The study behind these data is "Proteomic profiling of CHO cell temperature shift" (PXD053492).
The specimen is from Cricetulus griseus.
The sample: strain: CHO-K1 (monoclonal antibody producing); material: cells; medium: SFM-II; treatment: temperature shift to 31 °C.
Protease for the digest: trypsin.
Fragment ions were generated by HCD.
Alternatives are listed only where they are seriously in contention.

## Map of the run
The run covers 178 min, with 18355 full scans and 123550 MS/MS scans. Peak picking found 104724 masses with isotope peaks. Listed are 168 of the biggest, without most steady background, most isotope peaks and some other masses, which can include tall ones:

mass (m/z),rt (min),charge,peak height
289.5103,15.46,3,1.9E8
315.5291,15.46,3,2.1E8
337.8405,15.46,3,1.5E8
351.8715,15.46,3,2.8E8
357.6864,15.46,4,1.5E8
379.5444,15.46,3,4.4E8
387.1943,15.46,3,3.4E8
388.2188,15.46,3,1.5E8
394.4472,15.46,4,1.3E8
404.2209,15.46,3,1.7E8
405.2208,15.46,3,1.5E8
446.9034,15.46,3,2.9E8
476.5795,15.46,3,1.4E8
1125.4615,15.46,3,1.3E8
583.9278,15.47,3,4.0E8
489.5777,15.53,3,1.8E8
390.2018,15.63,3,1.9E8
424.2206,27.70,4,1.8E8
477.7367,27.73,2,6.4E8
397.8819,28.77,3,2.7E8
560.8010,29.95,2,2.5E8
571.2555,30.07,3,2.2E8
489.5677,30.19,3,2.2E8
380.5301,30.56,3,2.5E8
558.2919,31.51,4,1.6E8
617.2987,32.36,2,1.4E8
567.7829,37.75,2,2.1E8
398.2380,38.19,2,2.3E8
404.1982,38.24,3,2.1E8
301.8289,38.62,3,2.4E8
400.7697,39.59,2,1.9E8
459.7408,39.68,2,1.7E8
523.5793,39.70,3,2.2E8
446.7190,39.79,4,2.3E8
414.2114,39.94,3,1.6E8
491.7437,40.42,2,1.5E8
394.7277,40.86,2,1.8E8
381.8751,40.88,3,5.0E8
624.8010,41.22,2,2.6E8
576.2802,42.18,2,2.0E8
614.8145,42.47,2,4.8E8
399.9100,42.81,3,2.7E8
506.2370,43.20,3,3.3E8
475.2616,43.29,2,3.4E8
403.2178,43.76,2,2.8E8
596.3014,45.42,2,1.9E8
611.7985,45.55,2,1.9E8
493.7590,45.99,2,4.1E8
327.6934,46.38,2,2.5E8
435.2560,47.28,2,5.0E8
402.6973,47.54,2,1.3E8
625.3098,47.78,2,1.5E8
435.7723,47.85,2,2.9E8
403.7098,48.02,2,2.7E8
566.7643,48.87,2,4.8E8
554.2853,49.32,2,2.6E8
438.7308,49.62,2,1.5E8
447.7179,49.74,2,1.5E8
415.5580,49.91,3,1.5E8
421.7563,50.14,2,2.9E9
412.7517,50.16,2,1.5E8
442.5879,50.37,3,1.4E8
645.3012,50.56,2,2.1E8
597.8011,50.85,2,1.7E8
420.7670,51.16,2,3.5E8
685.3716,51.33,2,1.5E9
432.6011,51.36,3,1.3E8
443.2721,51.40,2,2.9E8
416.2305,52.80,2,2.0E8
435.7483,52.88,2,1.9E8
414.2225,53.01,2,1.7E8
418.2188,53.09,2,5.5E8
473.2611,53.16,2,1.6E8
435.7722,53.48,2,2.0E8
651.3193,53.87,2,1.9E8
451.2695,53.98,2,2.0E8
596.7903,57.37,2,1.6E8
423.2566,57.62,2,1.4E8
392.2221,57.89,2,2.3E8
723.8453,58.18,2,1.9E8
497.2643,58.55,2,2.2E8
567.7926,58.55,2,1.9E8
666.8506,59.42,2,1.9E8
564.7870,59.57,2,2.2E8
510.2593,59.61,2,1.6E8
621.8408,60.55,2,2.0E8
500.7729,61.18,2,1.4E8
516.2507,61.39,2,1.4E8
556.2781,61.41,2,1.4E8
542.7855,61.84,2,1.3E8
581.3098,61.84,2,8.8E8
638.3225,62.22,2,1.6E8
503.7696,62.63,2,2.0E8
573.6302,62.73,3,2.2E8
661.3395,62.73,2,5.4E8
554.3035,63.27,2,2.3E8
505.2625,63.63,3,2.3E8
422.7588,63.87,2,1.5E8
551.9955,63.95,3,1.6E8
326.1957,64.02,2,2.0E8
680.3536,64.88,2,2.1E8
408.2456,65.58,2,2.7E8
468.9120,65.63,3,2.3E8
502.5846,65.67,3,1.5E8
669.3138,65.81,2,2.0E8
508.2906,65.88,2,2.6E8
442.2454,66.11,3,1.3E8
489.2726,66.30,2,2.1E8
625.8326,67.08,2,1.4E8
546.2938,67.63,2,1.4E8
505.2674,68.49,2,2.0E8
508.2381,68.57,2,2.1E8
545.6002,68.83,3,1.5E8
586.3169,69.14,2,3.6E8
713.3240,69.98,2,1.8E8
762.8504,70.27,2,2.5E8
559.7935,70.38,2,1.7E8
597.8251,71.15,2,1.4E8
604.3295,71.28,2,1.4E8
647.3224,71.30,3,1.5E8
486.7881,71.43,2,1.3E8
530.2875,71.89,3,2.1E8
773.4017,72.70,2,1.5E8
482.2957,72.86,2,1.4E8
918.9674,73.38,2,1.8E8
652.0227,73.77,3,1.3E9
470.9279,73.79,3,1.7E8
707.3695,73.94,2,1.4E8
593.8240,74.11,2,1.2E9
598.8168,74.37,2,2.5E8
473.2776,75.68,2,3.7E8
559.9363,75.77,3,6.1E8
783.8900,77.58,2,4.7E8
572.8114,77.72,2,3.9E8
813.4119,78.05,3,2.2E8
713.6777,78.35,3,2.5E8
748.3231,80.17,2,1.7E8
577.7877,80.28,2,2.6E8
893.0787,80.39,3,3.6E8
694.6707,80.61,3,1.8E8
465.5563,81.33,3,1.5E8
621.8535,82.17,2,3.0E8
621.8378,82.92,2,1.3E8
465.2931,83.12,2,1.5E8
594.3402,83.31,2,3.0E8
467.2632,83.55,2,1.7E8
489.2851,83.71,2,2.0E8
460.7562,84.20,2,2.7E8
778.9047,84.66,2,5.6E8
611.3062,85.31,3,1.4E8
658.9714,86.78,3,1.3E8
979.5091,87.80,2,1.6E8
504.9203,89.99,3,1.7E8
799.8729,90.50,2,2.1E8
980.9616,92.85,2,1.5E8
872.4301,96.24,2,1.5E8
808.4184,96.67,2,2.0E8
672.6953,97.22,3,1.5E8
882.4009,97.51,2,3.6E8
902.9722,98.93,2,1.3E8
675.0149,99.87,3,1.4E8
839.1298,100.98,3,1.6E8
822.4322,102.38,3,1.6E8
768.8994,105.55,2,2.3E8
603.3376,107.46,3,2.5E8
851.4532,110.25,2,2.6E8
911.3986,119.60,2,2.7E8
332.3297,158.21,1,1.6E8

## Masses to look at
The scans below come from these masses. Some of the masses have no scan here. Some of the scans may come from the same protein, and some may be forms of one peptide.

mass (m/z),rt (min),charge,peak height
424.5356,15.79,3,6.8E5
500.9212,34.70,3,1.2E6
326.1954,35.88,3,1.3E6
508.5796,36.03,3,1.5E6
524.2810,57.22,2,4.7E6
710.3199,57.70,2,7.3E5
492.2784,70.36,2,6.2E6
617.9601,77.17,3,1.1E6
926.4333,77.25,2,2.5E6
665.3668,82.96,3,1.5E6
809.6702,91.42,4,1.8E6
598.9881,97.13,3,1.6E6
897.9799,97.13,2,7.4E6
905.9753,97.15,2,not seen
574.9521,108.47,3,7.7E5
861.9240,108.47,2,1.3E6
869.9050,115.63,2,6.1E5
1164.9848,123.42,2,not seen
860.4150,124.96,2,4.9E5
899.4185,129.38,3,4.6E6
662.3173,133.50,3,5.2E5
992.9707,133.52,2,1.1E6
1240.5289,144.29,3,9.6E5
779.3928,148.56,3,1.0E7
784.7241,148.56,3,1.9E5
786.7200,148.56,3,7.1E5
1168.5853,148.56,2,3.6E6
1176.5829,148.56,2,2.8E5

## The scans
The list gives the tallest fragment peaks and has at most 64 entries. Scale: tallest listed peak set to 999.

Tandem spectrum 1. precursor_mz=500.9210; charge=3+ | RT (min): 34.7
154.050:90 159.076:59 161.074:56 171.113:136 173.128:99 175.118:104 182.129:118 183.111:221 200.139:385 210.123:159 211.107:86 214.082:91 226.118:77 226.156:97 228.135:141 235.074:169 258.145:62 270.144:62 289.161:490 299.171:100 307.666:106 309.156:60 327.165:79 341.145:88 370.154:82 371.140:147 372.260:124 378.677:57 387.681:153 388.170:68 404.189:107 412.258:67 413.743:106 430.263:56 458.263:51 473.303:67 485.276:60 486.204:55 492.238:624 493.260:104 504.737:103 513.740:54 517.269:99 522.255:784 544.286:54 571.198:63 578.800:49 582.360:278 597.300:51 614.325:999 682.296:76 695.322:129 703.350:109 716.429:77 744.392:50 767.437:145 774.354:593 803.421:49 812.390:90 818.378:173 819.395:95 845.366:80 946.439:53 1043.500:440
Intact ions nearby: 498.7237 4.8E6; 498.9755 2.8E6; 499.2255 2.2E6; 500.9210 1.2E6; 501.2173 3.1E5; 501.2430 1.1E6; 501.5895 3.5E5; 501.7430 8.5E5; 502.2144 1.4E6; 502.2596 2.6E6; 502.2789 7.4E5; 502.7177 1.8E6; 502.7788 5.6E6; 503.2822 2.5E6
Matched peaks:
b2 171.113
b3 258.145
b4-H2O 327.165
int(PQD) 341.145
y3 372.260
a5 430.263
b5 458.263
y4 473.303
y9-NH3²⁺ 513.740
y9²⁺ 522.255
int(PQDDD) 571.198
y10²⁺ 578.800
y6 703.350
y7 818.378
y8 946.439
y9 1043.500
Candidates:
1. LGSSLPQDDDTPKK (confidence 0.99)
Likely co-fragmented peptide: QVC[Carbamidomethyl]PLDNR [z=2] - y1 175.118, b2 228.135, y2 289.161, y3 404.189, y4 517.269, y5 614.325, y6 774.354

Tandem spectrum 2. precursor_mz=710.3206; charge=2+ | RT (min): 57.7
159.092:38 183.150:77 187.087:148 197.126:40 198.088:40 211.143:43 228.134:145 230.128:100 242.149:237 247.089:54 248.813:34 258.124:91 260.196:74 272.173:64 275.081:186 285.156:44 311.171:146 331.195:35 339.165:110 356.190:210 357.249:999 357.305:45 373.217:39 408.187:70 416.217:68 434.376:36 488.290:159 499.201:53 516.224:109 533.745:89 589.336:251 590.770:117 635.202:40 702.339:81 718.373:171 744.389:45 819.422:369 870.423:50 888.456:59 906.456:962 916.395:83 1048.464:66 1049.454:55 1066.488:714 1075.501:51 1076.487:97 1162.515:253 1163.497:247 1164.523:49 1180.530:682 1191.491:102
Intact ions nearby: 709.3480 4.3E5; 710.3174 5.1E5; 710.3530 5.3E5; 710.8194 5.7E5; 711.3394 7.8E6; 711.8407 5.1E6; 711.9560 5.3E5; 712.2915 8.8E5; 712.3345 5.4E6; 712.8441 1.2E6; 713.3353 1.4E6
Matched peaks:
immonium W 159.092
a2 230.128
b2 258.124
y4 416.217
y7 744.389
y10 1075.501
y11 1162.515
Candidates:
1. AWSDDTSQLGPDK (confidence 0.55)

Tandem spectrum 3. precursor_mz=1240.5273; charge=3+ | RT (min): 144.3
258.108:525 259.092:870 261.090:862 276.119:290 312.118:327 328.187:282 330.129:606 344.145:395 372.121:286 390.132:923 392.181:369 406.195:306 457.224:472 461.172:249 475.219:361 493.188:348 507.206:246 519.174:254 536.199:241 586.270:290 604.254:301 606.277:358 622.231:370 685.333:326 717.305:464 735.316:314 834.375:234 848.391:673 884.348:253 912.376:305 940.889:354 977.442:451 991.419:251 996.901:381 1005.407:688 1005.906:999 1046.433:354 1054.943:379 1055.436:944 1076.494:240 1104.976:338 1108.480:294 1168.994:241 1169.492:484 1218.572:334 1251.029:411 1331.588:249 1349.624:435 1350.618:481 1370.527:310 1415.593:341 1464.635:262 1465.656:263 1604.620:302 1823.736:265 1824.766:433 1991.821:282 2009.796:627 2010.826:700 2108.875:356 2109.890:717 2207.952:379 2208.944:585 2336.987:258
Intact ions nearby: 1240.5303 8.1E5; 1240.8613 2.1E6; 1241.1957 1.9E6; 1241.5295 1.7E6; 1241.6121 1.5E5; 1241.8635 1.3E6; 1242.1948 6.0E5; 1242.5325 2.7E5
Matched peaks:
y3-H2O 258.108
y3 276.119
int(EVV) 328.187
int(VDD) 330.129
int(DDL) 344.145
int(EME-H2O) 372.121
int(EME) 390.132
int(VEY) 392.181
b3 406.195
int(MEEA) 461.172
b4-H2O 475.219
int(EYVD) 507.206
int(EMEE) 519.174
y5 536.199
b15²⁺ 912.376
b16²⁺ 940.889
b17-NH3²⁺ 996.901
b17²⁺ 1005.407
b17²⁺ M+1 1005.906
b18-NH3²⁺ 1046.433
b18²⁺ 1054.943
b20²⁺ 1168.994
b20²⁺ M+1 1169.492
b10 1218.572
b11-H2O 1331.588
b11 1349.624
b11 M+1 1350.618
b12 1464.635
b15 1823.736
b17-H2O 1991.821
b17 2009.796
b18 2108.875
b18 M+1 2109.890
b19 2207.952
b19 M+1 2208.944
b20 2336.987
Candidates:
1. ELYSFAQEHLMDDDEGEVVEYVDDLLEMEEAG (confidence 0.90)

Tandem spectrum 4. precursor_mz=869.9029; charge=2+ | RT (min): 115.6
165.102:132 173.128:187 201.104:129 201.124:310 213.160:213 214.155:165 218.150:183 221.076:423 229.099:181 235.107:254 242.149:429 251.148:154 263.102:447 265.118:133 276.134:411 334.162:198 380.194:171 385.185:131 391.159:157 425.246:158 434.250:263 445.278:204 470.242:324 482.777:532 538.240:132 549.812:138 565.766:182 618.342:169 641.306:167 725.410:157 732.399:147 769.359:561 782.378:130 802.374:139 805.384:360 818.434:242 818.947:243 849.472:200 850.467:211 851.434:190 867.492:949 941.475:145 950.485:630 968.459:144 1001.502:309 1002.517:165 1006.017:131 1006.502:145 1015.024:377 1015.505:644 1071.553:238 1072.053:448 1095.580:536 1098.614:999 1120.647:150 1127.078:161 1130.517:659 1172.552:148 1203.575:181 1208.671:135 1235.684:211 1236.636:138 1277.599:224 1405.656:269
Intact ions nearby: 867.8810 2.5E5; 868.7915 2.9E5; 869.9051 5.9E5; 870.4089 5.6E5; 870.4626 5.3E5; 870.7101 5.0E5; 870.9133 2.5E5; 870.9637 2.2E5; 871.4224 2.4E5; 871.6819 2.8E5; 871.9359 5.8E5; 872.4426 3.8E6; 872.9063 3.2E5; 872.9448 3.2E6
Matched peaks:
y2 221.076
b2 251.148
y3 334.162
b3 380.194
int(ENF) 391.159
b9²⁺ 565.766
b5 641.306
b6 769.359
b8 1015.505
b9 1130.517
b10 1277.599
b11 1405.656
Candidates:
1. IHENFQVFDFQLSD (confidence 0.99)

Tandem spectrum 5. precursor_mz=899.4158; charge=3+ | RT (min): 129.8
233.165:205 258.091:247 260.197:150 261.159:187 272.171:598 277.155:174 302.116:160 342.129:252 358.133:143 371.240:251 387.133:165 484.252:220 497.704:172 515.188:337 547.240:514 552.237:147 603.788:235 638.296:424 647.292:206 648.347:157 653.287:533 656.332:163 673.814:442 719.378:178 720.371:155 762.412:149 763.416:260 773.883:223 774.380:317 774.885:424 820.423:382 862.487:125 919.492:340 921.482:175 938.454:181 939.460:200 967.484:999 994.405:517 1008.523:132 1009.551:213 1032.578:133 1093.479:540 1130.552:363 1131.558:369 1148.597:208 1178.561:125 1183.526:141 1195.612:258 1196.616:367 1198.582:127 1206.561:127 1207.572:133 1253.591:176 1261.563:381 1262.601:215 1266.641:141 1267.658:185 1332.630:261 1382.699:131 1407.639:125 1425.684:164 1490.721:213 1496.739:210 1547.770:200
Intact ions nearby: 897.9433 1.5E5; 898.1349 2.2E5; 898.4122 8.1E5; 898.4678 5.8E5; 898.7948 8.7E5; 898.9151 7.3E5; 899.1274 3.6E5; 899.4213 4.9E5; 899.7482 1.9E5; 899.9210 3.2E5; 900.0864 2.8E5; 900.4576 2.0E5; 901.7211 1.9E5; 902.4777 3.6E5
Matched peaks:
y2-NH3 277.155
int(PED) 342.129
y8²⁺ 484.252
b9²⁺ 497.704
b10²⁺ 547.240
b5 552.237
b11²⁺ 603.788
b12-H2O²⁺ 638.296
b12²⁺ 647.292
b6 653.287
y5 656.332
b13-H2O²⁺ 673.814
y8 967.484
b9 994.405
b10 1093.479
y9 1130.552
y9 M+1 1131.558
y21-NH3²⁺ 1178.561
b11 1206.561
b11 M+1 1207.572
y11 1332.630
y13 1490.721
Candidates:
1. HGEEVTPEDVLSAAMYPDVFSQFK (confidence 0.90)

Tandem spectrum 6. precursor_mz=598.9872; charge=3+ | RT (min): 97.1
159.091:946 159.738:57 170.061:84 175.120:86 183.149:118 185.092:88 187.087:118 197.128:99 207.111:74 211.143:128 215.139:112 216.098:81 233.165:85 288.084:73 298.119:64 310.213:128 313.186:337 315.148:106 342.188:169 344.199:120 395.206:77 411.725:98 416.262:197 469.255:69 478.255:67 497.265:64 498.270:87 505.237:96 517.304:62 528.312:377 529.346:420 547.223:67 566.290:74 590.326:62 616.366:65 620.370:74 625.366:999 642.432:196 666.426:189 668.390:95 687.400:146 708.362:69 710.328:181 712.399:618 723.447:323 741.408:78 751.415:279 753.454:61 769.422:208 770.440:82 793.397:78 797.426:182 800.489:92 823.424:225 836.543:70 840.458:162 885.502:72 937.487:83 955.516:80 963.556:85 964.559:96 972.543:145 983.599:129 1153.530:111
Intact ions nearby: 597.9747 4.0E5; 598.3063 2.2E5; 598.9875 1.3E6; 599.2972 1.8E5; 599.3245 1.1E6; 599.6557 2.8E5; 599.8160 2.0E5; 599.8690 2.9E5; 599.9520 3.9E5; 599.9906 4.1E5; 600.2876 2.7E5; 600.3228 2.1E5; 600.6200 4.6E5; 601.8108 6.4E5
Matched peaks:
immonium W 159.091
int(PI-CO) 183.149
int(SP) 185.092
int(PI) 211.143
int(QS) 216.098
int(PIV) 310.213
y6²⁺ 313.186
int(WQ) 315.148
b3 342.188
y8-H2O²⁺ 411.725
b5 498.270
y5 528.312
y6 625.366
b7 668.390
y7 712.399
b8-H2O 751.415
b8 769.422
y8-NH3 823.424
y8 840.458
b9-H2O 937.487
b9 955.516
Candidates:
1. MPIVGLGTWQSPPGQVK (confidence 0.99)
Likely co-fragmented peptide: SVHAWEISDQLLQIR [z=3] - y1 175.120, b4 395.206, y3 416.262, y4 529.346, y5 642.432, b6 710.328, y8 972.543, b10 1153.530

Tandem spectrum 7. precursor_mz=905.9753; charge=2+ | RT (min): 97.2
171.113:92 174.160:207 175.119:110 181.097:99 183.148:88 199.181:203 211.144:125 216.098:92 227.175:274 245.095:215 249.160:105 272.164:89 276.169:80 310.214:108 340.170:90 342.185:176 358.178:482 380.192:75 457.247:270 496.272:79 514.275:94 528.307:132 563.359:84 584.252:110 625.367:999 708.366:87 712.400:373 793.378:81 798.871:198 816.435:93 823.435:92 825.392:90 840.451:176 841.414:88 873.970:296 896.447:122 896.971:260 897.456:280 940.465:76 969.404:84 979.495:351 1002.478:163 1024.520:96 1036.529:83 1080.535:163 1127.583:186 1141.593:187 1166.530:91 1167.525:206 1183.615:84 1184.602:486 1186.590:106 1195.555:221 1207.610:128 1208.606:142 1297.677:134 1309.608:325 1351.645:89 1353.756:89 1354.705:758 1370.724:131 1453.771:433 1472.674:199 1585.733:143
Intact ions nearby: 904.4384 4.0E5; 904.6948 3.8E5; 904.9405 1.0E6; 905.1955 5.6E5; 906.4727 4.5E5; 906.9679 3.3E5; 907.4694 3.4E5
Against scan 6, this peptide measures about 16.00 Da heavier. Shared peaks include that scan's y5, y6, y7 and y8. Shifted by that mass: scan 6's b3 to 358.178, b5 to 514.275.
Matched peaks:
int(GL) 171.113
b2-CH4SO 181.097
int(PI-CO) 183.148
int(PI) 211.144
int(QS) 216.098
b2 245.095
int(PIV) 310.214
b3-H2O 340.170
b3 358.178
int(PPGQ) 380.192
b4 457.247
b5 514.275
y5 528.307
y6 625.367
y7 712.400
y8-NH3 823.435
y8 840.451
parent-H2O²⁺ 896.971
parent-NH3²⁺ 897.456
y10 1127.583
y11 1184.602
b11 1186.590
y12 1297.677
y13 1354.705
y14 1453.771
Candidates:
1. M[Oxidation]PIVGLGTWQSPPGQVK (confidence 0.99)

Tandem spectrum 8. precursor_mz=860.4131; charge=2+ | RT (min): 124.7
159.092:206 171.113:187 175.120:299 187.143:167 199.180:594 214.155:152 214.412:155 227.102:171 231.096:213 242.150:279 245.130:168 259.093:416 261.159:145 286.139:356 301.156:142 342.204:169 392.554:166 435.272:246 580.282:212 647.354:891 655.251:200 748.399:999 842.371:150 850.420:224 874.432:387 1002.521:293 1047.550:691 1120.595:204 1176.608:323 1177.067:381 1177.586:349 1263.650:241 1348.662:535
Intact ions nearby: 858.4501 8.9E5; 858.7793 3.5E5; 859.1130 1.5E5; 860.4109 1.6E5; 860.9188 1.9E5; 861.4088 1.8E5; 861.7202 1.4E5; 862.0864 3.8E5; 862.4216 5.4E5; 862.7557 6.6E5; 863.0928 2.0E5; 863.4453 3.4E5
Matched peaks:
immonium W 159.092
int(LG) 171.113
y1 175.120
a2 231.096
b2 259.093
int(LF) 261.159
int(LGD) 286.139
y3 435.272
y5 647.354
b6-H2O 655.251
y6 748.399
y8 1047.550
y9 1176.608
y11 1348.662
Candidates:
1. EELGDEWLTPDLFR (confidence 0.99)

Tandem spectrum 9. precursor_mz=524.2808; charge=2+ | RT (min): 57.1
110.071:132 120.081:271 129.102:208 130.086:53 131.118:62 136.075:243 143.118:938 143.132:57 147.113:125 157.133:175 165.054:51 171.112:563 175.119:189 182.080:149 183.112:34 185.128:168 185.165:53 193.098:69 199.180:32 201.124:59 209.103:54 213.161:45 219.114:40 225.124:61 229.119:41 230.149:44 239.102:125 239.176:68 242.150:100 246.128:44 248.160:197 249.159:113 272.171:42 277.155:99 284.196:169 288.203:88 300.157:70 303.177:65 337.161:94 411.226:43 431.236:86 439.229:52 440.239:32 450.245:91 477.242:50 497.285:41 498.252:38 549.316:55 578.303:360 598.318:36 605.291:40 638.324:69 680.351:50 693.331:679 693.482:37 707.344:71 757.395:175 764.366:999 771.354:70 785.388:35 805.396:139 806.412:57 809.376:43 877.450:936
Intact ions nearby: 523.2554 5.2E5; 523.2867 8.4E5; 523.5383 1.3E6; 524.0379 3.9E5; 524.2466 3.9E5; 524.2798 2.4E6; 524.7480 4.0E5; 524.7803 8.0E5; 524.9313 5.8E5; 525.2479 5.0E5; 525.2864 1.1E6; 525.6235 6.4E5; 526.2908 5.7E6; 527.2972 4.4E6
Matched peaks:
immonium F 120.081
a2 143.118
int(LA-CO) 157.133
b2 171.112
y1 175.119
int(LA) 185.128
int(VL-CO) 185.165
int(VL) 213.161
b3 284.196
int(LAD) 300.157
y2 303.177
y3 431.236
y7²⁺ 439.229
y4 578.303
y5 693.331
y6 764.366
y7 877.450
Candidates:
1. AVLADFQQR (confidence 0.99)

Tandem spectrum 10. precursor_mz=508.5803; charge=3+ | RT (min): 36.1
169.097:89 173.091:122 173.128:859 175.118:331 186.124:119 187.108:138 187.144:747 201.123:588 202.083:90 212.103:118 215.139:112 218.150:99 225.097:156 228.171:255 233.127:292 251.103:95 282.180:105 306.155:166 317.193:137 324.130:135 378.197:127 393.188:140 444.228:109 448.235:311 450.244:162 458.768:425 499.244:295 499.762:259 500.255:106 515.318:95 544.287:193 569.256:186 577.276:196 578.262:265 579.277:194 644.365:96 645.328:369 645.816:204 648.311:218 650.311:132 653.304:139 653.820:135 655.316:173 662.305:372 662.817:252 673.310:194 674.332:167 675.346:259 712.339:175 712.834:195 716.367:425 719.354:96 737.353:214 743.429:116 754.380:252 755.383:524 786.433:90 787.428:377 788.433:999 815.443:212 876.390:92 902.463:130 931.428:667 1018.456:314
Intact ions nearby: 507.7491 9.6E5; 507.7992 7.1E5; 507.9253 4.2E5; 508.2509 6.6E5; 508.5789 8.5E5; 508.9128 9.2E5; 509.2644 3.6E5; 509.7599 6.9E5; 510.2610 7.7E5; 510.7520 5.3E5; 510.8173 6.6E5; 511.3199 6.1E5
Matched peaks:
a2 173.128
y1 175.118
b2 201.123
int(PAH) 306.155
y3 317.193
int(PAHS) 393.188
y4 448.235
y11-H2O²⁺ 569.256
y5 577.276
y11²⁺ 578.262
y6 648.311
y13-H2O²⁺ 653.304
y13²⁺ 662.305
y14²⁺ 712.834
y9 931.428
y10 1018.456
Candidates:
1. VTPAHSPADAEMAAR (confidence 0.99)

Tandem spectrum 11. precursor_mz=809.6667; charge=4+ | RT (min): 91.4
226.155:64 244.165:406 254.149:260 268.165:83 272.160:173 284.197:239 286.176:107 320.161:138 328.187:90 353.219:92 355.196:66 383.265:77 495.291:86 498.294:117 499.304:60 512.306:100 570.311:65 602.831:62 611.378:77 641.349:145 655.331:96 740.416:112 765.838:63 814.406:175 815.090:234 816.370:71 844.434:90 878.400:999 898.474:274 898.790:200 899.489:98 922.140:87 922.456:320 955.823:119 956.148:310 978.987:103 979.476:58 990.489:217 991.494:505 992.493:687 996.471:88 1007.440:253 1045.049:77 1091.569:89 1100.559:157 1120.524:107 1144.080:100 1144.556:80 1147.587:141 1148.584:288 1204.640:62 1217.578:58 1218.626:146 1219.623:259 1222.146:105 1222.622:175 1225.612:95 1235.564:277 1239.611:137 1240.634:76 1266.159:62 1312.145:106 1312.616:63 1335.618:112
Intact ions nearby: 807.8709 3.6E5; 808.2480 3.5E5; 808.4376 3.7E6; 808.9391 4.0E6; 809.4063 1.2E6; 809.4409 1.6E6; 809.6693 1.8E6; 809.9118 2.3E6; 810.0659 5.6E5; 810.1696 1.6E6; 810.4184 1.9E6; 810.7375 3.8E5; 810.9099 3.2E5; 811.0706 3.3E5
Matched peaks:
y2-H2O 226.155
y2 244.165
b3-H2O 254.149
int(PLG) 268.165
b3 272.160
b4-H2O 353.219
int(KPE) 355.196
int(PSLLED) 655.331
y22³⁺ 815.090
y8 898.474
y25³⁺ 922.140
y26³⁺ 955.823
y9-NH3 996.471
y18²⁺ 1045.049
b12 1147.587
y22²⁺ 1222.146
y11 1239.611
Candidates:
1. GITVTAYSPLGSPNRPWAKPEDPSLLEDPK (confidence 0.90)
Likely co-fragmented peptide: AVLVDLEPGTM[Oxidation]DSVR [z=2] - b3 284.197, b4 383.265, b5 498.294, b6 611.378, b7 740.416, y8 878.400, y9 1007.440, y10 1120.524, y11 1235.564

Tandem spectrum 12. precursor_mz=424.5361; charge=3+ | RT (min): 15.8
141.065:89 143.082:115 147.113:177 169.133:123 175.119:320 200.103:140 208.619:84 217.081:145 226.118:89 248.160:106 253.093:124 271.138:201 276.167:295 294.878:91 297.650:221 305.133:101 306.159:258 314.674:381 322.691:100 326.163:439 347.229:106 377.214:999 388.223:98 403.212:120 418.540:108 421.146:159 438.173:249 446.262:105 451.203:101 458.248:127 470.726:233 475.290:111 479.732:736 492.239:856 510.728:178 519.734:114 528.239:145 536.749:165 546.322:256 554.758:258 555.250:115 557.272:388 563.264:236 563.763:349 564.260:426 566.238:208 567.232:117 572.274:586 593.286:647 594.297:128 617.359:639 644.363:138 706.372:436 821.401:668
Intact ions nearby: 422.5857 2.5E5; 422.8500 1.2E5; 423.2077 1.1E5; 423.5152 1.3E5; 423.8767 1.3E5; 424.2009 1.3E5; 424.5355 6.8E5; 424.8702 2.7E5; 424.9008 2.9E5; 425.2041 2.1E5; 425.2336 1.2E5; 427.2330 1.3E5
Matched peaks:
int(AA) 143.082
y1 175.119
b3 200.103
int(TD) 217.081
int(HD) 253.093
y2 276.167
y3 377.214
int(ANHD) 438.173
b5 451.203
y8-H2O²⁺ 470.726
y8²⁺ 479.732
y4 492.239
y9-NH3²⁺ 528.239
y9²⁺ 536.749
y10-H2O²⁺ 563.264
y10-NH3²⁺ 563.763
y10-NH3²⁺ M+1 564.260
b6 566.238
y10²⁺ 572.274
y5 593.286
y6 706.372
y7 821.401
Candidates:
1. GAANHDLTDTTR (confidence 0.99)
Likely co-fragmented peptide: ADKNQVAAQVTK [z=3] - y1 147.113, y2 248.160, y3 347.229, y4 475.290, y5 546.322, y6 617.359

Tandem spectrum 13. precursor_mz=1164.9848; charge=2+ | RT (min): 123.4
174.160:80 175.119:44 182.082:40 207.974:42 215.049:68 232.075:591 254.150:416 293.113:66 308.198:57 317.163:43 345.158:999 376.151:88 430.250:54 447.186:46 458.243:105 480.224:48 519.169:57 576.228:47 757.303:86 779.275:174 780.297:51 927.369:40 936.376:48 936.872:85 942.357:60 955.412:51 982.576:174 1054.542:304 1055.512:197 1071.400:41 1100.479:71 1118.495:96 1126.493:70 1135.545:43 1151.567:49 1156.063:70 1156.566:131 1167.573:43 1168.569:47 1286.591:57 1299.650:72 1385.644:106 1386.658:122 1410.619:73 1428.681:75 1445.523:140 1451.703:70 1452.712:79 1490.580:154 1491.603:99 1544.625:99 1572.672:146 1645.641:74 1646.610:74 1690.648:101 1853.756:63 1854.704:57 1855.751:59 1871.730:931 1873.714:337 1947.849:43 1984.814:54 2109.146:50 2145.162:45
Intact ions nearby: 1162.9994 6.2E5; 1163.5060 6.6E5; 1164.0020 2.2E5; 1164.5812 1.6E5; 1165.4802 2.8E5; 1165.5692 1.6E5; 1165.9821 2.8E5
Matched peaks:
y1 182.082
b2 232.075
y2-H2O 293.113
a3 317.163
b3 345.158
a4 430.250
b4 458.243
y4 519.169
y6 779.275
y7 942.357
y8 1071.400
y11 1445.523
y13 1645.641
y15-NH3 1854.704
y15 1871.730
b16 1947.849
y16 1984.814
Candidates:
1. AC[Carbamidomethyl]LLPETVNMEEYPYDAEY + a sodium ion in place of a proton (+21.982 Da) (site open) (confidence 0.90)

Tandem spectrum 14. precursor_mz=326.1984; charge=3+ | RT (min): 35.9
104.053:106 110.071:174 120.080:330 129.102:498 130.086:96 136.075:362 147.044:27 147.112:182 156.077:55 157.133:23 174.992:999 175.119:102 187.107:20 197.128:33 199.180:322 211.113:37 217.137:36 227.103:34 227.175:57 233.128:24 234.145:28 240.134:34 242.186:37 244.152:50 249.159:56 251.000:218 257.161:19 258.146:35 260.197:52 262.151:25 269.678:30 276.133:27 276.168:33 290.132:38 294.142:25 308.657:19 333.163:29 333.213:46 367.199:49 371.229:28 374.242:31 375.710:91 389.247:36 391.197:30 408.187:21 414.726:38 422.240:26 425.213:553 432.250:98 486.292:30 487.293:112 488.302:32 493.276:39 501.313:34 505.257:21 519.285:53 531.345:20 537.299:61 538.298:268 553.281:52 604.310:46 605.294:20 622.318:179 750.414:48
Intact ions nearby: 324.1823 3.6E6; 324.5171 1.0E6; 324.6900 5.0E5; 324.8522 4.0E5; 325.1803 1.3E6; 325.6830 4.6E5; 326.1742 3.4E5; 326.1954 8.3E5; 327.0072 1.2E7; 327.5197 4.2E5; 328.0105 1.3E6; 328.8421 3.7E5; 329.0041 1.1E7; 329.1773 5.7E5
Matched peaks:
immonium F 120.080
y1-H2O 129.102
y1-NH3 130.086
y1 147.112
a2 199.180
b2 227.175
b4-NH3²⁺ 234.145
y2-H2O 257.161
y2-NH3 258.146
y6-NH3²⁺ 367.199
int(LKE) 371.229
y6²⁺ 375.710
y3 422.240
y7²⁺ 432.250
y4 493.276
y5-H2O 604.310
y5-NH3 605.294
y5 622.318
y6 750.414
Candidates:
1. LLKEAFQK (confidence 0.99)

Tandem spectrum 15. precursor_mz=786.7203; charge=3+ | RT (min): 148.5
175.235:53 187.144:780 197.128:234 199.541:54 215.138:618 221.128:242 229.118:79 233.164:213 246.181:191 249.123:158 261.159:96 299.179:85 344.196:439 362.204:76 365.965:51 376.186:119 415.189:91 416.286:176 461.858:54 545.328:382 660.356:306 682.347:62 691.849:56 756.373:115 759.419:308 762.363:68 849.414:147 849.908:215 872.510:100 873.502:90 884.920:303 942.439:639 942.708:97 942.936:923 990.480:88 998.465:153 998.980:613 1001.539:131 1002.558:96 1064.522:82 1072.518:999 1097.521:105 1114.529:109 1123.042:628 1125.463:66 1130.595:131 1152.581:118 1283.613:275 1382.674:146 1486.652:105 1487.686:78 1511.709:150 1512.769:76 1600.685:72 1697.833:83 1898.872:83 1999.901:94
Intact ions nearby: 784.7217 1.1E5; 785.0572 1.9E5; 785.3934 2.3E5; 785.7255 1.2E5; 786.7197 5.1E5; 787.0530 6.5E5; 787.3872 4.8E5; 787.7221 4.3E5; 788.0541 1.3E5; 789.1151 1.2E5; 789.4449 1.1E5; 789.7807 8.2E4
Matched peaks:
a2 187.144
b2-H2O 197.128
b2 215.138
int(TF-CO) 221.128
int(LD) 229.118
int(FL-CO) 233.164
y2 246.181
int(TF) 249.123
int(FL) 261.159
b3-H2O 344.196
b3 362.204
int(FLD) 376.186
y4 416.286
y5 545.328
y6 660.356
y12²⁺ 691.849
y13²⁺ 756.373
y7 759.419
y14²⁺ 849.414
y14²⁺ M+1 849.908
y8 872.510
y15²⁺ 884.920
y16²⁺ 942.439
y16²⁺ M+1 942.936
y17-NH3²⁺ 990.480
y17²⁺ 998.980
y9 1001.539
y18²⁺ 1072.518
y19-NH3²⁺ 1114.529
y19²⁺ 1123.042
y10 1152.581
y11 1283.613
y12 1382.674
b12 1486.652
y13 1511.709
y14 1697.833
b17 1999.901
Candidates:
1. ITFLDAWEVMEELVDEGLVK and a sodium ion in place of a proton (+21.982 Da), position not fixed by the fragments (confidence 0.90)

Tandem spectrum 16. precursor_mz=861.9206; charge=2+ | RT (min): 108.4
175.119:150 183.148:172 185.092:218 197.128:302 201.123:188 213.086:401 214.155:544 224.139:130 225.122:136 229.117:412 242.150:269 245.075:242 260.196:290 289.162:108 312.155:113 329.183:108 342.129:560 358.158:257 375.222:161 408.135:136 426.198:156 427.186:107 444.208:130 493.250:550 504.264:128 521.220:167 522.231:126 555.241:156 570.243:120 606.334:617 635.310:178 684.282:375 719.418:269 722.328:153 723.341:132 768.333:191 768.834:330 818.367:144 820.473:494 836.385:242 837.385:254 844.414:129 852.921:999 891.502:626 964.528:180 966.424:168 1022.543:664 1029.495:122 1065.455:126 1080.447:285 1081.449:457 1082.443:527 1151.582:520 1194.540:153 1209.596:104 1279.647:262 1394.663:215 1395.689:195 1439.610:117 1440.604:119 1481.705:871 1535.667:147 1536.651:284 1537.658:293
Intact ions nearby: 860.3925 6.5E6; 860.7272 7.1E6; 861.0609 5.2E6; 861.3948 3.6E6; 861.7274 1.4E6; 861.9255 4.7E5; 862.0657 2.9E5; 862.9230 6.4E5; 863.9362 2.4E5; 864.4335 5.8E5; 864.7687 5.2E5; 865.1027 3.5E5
Matched peaks:
y1 175.119
int(LS) 201.123
a2 214.155
b2-H2O 224.139
b2-NH3 225.122
b2 242.150
y2 289.162
b3-NH3 312.155
b3 329.183
b4-H2O 426.198
b4-NH3 427.186
b4 444.208
y4 493.250
b5-NH3 555.241
y5 606.334
b6-NH3 684.282
y6 719.418
y7 820.473
parent-H2O²⁺ 852.921
y8 891.502
y9 1022.543
y10 1151.582
y11 1279.647
y12 1394.663
y13 1481.705
Candidates:
1. QLSDQEMATILGFNR (confidence 0.99)

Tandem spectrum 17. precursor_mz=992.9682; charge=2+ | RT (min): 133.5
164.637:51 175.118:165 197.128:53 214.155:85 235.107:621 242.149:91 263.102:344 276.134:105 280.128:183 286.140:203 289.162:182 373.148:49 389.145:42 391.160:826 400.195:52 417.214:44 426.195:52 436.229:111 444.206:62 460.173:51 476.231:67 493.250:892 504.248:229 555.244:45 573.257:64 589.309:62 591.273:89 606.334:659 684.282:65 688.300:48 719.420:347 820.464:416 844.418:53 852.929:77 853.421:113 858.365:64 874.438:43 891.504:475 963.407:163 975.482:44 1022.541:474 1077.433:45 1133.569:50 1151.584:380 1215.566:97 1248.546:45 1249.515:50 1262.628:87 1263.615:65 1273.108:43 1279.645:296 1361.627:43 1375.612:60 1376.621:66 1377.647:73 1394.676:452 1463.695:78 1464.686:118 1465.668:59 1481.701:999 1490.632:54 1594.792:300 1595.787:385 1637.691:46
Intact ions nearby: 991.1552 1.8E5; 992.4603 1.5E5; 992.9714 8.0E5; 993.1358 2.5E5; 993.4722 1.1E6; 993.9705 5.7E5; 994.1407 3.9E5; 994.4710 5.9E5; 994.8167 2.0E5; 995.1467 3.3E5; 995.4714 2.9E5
Compared with scan 16, the neutral mass is about 262.10 Da heavier. Shared peaks include that scan's y6, y7, y8, y9, y10, y11, y12 and y13. Moved by the same mass: that scan's b2 to 504.248 (b4 here), b3 to 591.273 (b5 here).
Matched peaks:
y1 175.118
int(QL-CO) 214.155
a2 235.107
int(QL) 242.149
b2 263.102
int(FQ) 276.134
y2 289.162
b3-H2O 373.148
int(QEM) 389.145
b3 391.160
int(MATI) 417.214
y3 436.229
int(QLSD) 444.206
y4 493.250
b4 504.248
y5-NH3 589.309
b5 591.273
y5 606.334
b6-H2O 688.300
y6 719.420
y7 820.464
y15-H2O²⁺ 852.929
y15-NH3²⁺ 853.421
y8 891.504
b8 963.407
y9 1022.541
y10-H2O 1133.569
y10 1151.584
b11-NH3 1249.515
y11-NH3 1262.628
y11 1279.645
y12-NH3 1377.647
y12 1394.676
y13-H2O 1463.695
y13-NH3 1464.686
y13 1481.701
y14 1594.792
y14 M+1 1595.787
Candidates:
1. DFQLSDQEMATILGFNR (confidence 0.99)

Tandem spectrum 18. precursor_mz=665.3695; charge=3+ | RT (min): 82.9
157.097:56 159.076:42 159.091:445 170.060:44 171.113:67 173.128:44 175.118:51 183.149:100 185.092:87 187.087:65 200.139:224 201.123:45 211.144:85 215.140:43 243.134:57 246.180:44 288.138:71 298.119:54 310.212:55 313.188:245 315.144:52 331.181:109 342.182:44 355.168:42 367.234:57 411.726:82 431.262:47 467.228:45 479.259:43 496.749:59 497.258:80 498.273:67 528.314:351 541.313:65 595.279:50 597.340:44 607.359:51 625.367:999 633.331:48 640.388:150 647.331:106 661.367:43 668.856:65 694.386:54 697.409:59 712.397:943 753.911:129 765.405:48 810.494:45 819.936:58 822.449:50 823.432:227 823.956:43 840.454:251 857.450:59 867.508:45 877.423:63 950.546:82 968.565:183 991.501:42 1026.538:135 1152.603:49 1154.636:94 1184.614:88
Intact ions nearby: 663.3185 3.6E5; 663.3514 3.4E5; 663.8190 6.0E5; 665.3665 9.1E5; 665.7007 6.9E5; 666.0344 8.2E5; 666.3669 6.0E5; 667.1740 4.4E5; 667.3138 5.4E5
Relative to scan 6, the neutral mass is about 199.15 Da heavier. Shared peaks include scan 6's y5, y6, y6²⁺, y7 and y8. Moved by the same mass: that scan's b5 to 697.409 (b7 here), b8 to 968.565 (b10 here).
Matched peaks:
int(VG) 157.097
int(GT) 159.076
immonium W 159.091
int(GL) 171.113
int(PI-CO) 183.149
int(SP) 185.092
b2 200.139
int(PI) 211.144
y2 246.180
int(PIV) 310.212
y6²⁺ 313.188
int(WQ) 315.144
b3 331.181
int(MPI) 342.182
int(PIVG) 367.234
y8-H2O²⁺ 411.726
y4 431.262
int(PPGQV) 479.259
y5 528.314
b5 541.313
y6 625.367
b12-NH3²⁺ 633.331
b6 640.388
y13-H2O²⁺ 668.856
y7-H2O 694.386
b7 697.409
y7 712.397
b8 810.494
y8-H2O 822.449
y8-NH3 823.432
y16-NH3²⁺ 823.956
y8 840.454
b9 867.508
b10-H2O 950.546
b10 968.565
y9 1026.538
b11 1154.636
y11 1184.614
Candidates:
1. AKMPIVGLGTWQSPPGQVK (confidence 0.99)

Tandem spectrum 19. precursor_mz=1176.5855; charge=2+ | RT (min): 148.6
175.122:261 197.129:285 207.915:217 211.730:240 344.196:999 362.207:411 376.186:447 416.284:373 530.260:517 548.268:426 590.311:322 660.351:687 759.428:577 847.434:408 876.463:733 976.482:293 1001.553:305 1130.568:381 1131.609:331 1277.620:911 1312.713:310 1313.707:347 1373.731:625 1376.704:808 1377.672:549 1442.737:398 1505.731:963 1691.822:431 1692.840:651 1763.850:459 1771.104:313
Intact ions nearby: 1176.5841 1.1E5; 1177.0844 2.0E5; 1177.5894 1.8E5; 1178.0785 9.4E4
Compared with scan 15, this peptide measures about 5.98 Da lighter. Recurring here: scan 15's b3, y4, y6, y7 and y9. Moved by the same mass: scan 15's y11 to 1277.620, y12 to 1376.704, y13 to 1505.731, y14 to 1691.822.
Matched peaks:
b2-H2O 197.129
b3-H2O 344.196
b3 362.207
int(FLD) 376.186
y4 416.284
b5 590.311
y6 660.351
y7 759.428
b7 847.434
b8 976.482
y9 1001.553
y11 1277.620
y12 1376.704
y13 1505.731
y14 1691.822
b14 1692.840
Candidates:
1. ITFLDAWEVM[Oxidation]EELVDEGLVK (confidence 0.99)

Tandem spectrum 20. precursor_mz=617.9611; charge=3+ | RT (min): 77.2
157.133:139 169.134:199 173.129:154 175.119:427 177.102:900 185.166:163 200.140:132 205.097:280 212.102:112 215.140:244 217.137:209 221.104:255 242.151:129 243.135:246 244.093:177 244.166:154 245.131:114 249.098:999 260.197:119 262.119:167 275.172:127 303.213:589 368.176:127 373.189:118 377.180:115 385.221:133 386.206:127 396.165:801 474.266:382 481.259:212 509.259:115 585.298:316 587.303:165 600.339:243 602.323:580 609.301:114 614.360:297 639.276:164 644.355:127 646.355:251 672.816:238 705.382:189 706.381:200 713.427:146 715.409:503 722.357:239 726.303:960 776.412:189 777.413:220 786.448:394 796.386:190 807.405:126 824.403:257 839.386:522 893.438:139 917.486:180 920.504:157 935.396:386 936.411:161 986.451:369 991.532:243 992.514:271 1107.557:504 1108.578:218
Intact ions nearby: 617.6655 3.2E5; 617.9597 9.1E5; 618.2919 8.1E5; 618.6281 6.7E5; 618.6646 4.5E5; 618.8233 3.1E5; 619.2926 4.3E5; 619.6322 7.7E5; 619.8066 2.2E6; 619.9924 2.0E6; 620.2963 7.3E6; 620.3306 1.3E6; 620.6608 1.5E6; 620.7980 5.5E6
Matched peaks:
a2 217.137
b2 245.131
y2 275.172
b3 373.189
y3-H2O 385.221
y3-NH3 386.206
y4 474.266
y5-NH3 585.298
y5 602.323
y6 715.409
y7 786.448
y8 917.486
b8 935.396
Candidates:
1. LMQGFNEDMAIQAQQK (confidence 0.99)

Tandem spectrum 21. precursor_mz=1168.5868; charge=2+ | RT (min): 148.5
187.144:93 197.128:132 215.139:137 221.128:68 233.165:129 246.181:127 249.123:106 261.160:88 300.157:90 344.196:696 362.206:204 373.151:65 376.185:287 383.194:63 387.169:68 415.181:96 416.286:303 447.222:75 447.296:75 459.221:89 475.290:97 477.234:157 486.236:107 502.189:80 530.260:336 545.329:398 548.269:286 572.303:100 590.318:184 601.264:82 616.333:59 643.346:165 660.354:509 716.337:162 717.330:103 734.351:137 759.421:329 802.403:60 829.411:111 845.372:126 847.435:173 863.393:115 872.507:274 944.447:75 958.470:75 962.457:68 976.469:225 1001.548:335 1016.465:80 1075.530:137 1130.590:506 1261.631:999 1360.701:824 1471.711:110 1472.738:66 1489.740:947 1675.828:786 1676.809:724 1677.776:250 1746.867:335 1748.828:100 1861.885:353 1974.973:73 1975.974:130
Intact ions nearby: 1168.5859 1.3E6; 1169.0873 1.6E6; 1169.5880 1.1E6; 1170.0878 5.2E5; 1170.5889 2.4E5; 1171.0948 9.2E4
Compared with scan 19, the neutral mass is about 16.00 Da lighter. Recurring here: scan 19's b3, b5, b7, b8, y4, y6, y7 and y9. Shifted by that mass: scan 19's b14 to 1676.809, y11 to 1261.631, y12 to 1360.701, y13 to 1489.740, y14 to 1675.828.
Matched peaks:
a2 187.144
b2-H2O 197.128
b2 215.139
int(TF-CO) 221.128
int(FL-CO) 233.165
y2 246.181
int(TF) 249.123
int(FL) 261.160
int(LDA) 300.157
b3-H2O 344.196
b3 362.206
int(DAW) 373.151
int(FLD) 376.185
int(AWE) 387.169
int(DEGL) 415.181
y4 416.286
int(FLDA) 447.222
a4 447.296
b4 475.290
int(TFLD) 477.234
int(LDAW) 486.236
int(DAWE) 502.189
y5 545.329
b5-H2O 572.303
b5 590.318
b6-H2O 643.346
y6 660.354
y7 759.421
b7 847.435
y8 872.507
b8-H2O 958.470
b8 976.469
y9 1001.548
y10 1130.590
y11 1261.631
y12 1360.701
y13 1489.740
y14 1675.828
b14 1676.809
y15 1746.867
y16 1861.885
y17 1974.973
y17 M+1 1975.974
Candidates:
1. ITFLDAWEVMEELVDEGLVK (confidence 0.99)

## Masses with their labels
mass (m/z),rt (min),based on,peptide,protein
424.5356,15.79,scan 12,GAANHDLTDTTR,Lrch3
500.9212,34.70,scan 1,LGSSLPQDDDTPKK,Transforming acidic coiled-coil-containing protein 2 isoform X3 (A0A9J7K4Q4)
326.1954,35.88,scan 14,LLKEAFQK,AKR1B8
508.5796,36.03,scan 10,VTPAHSPADAEMAAR,General transcription factor IIH subunit 4 (A0A061IKW4)
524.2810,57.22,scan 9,AVLADFQQR,Crtap
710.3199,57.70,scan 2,AWSDDTSQLGPDK (uncertain),"General transcription factor IIH subunit 4 (A0A061IKW4), if the peptide is right"
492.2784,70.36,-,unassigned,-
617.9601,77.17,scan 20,LMQGFNEDMAIQAQQK,Hat1
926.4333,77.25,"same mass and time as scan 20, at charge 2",LMQGFNEDMAIQAQQK,Hat1
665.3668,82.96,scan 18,AKMPIVGLGTWQSPPGQVK,AKR1B8
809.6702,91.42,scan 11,GITVTAYSPLGSPNRPWAKPEDPSLLEDPK,AKR1B8
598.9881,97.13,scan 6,MPIVGLGTWQSPPGQVK,AKR1B8
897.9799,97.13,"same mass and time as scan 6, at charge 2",MPIVGLGTWQSPPGQVK,AKR1B8
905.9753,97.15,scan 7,M[Oxidation]PIVGLGTWQSPPGQVK,AKR1B8
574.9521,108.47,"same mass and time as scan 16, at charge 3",QLSDQEMATILGFNR,AKR1B8
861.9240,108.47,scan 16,QLSDQEMATILGFNR,AKR1B8
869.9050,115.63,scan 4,IHENFQVFDFQLSD,AKR1B8
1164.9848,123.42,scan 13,AC[Carbamidomethyl]LLPETVNMEEYPYDAEY with a sodium ion in place of a proton (+21.982 Da) (unlocalised),AKR1B8
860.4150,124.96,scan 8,EELGDEWLTPDLFR,Dera
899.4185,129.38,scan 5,HGEEVTPEDVLSAAMYPDVFSQFK,Pyruvate carboxylase (A0A8C2LM04)
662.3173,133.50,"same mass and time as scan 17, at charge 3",DFQLSDQEMATILGFNR,AKR1B8
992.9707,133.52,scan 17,DFQLSDQEMATILGFNR,AKR1B8
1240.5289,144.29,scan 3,ELYSFAQEHLMDDDEGEVVEYVDDLLEMEEAG,Crtap
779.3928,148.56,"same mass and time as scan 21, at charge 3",ITFLDAWEVMEELVDEGLVK,AKR1B8
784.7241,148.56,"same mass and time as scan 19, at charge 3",ITFLDAWEVM[Oxidation]EELVDEGLVK,AKR1B8
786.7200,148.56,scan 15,ITFLDAWEVMEELVDEGLVK + a sodium ion in place of a proton (+21.982 Da) (site open),AKR1B8
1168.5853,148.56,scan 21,ITFLDAWEVMEELVDEGLVK,AKR1B8
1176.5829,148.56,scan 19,ITFLDAWEVM[Oxidation]EELVDEGLVK,AKR1B8

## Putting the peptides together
- Scans 3 and 9: 2 peptides of Cartilage-associated protein (Crtap, A0A9J7FY62). These scans cover residues 209-217 and 442-473 of its 473 residues.
- Scans 4, 6, 7, 11, 13, 14, 15, 16, 17, 18, 19 and 21: 9 peptides of Aldose reductase-related protein 2 (AKR1B8, O08782). These scans cover residues 11-29, 88-95, 136-155, 204-233, 270-294 and 298-316 of its 316 residues.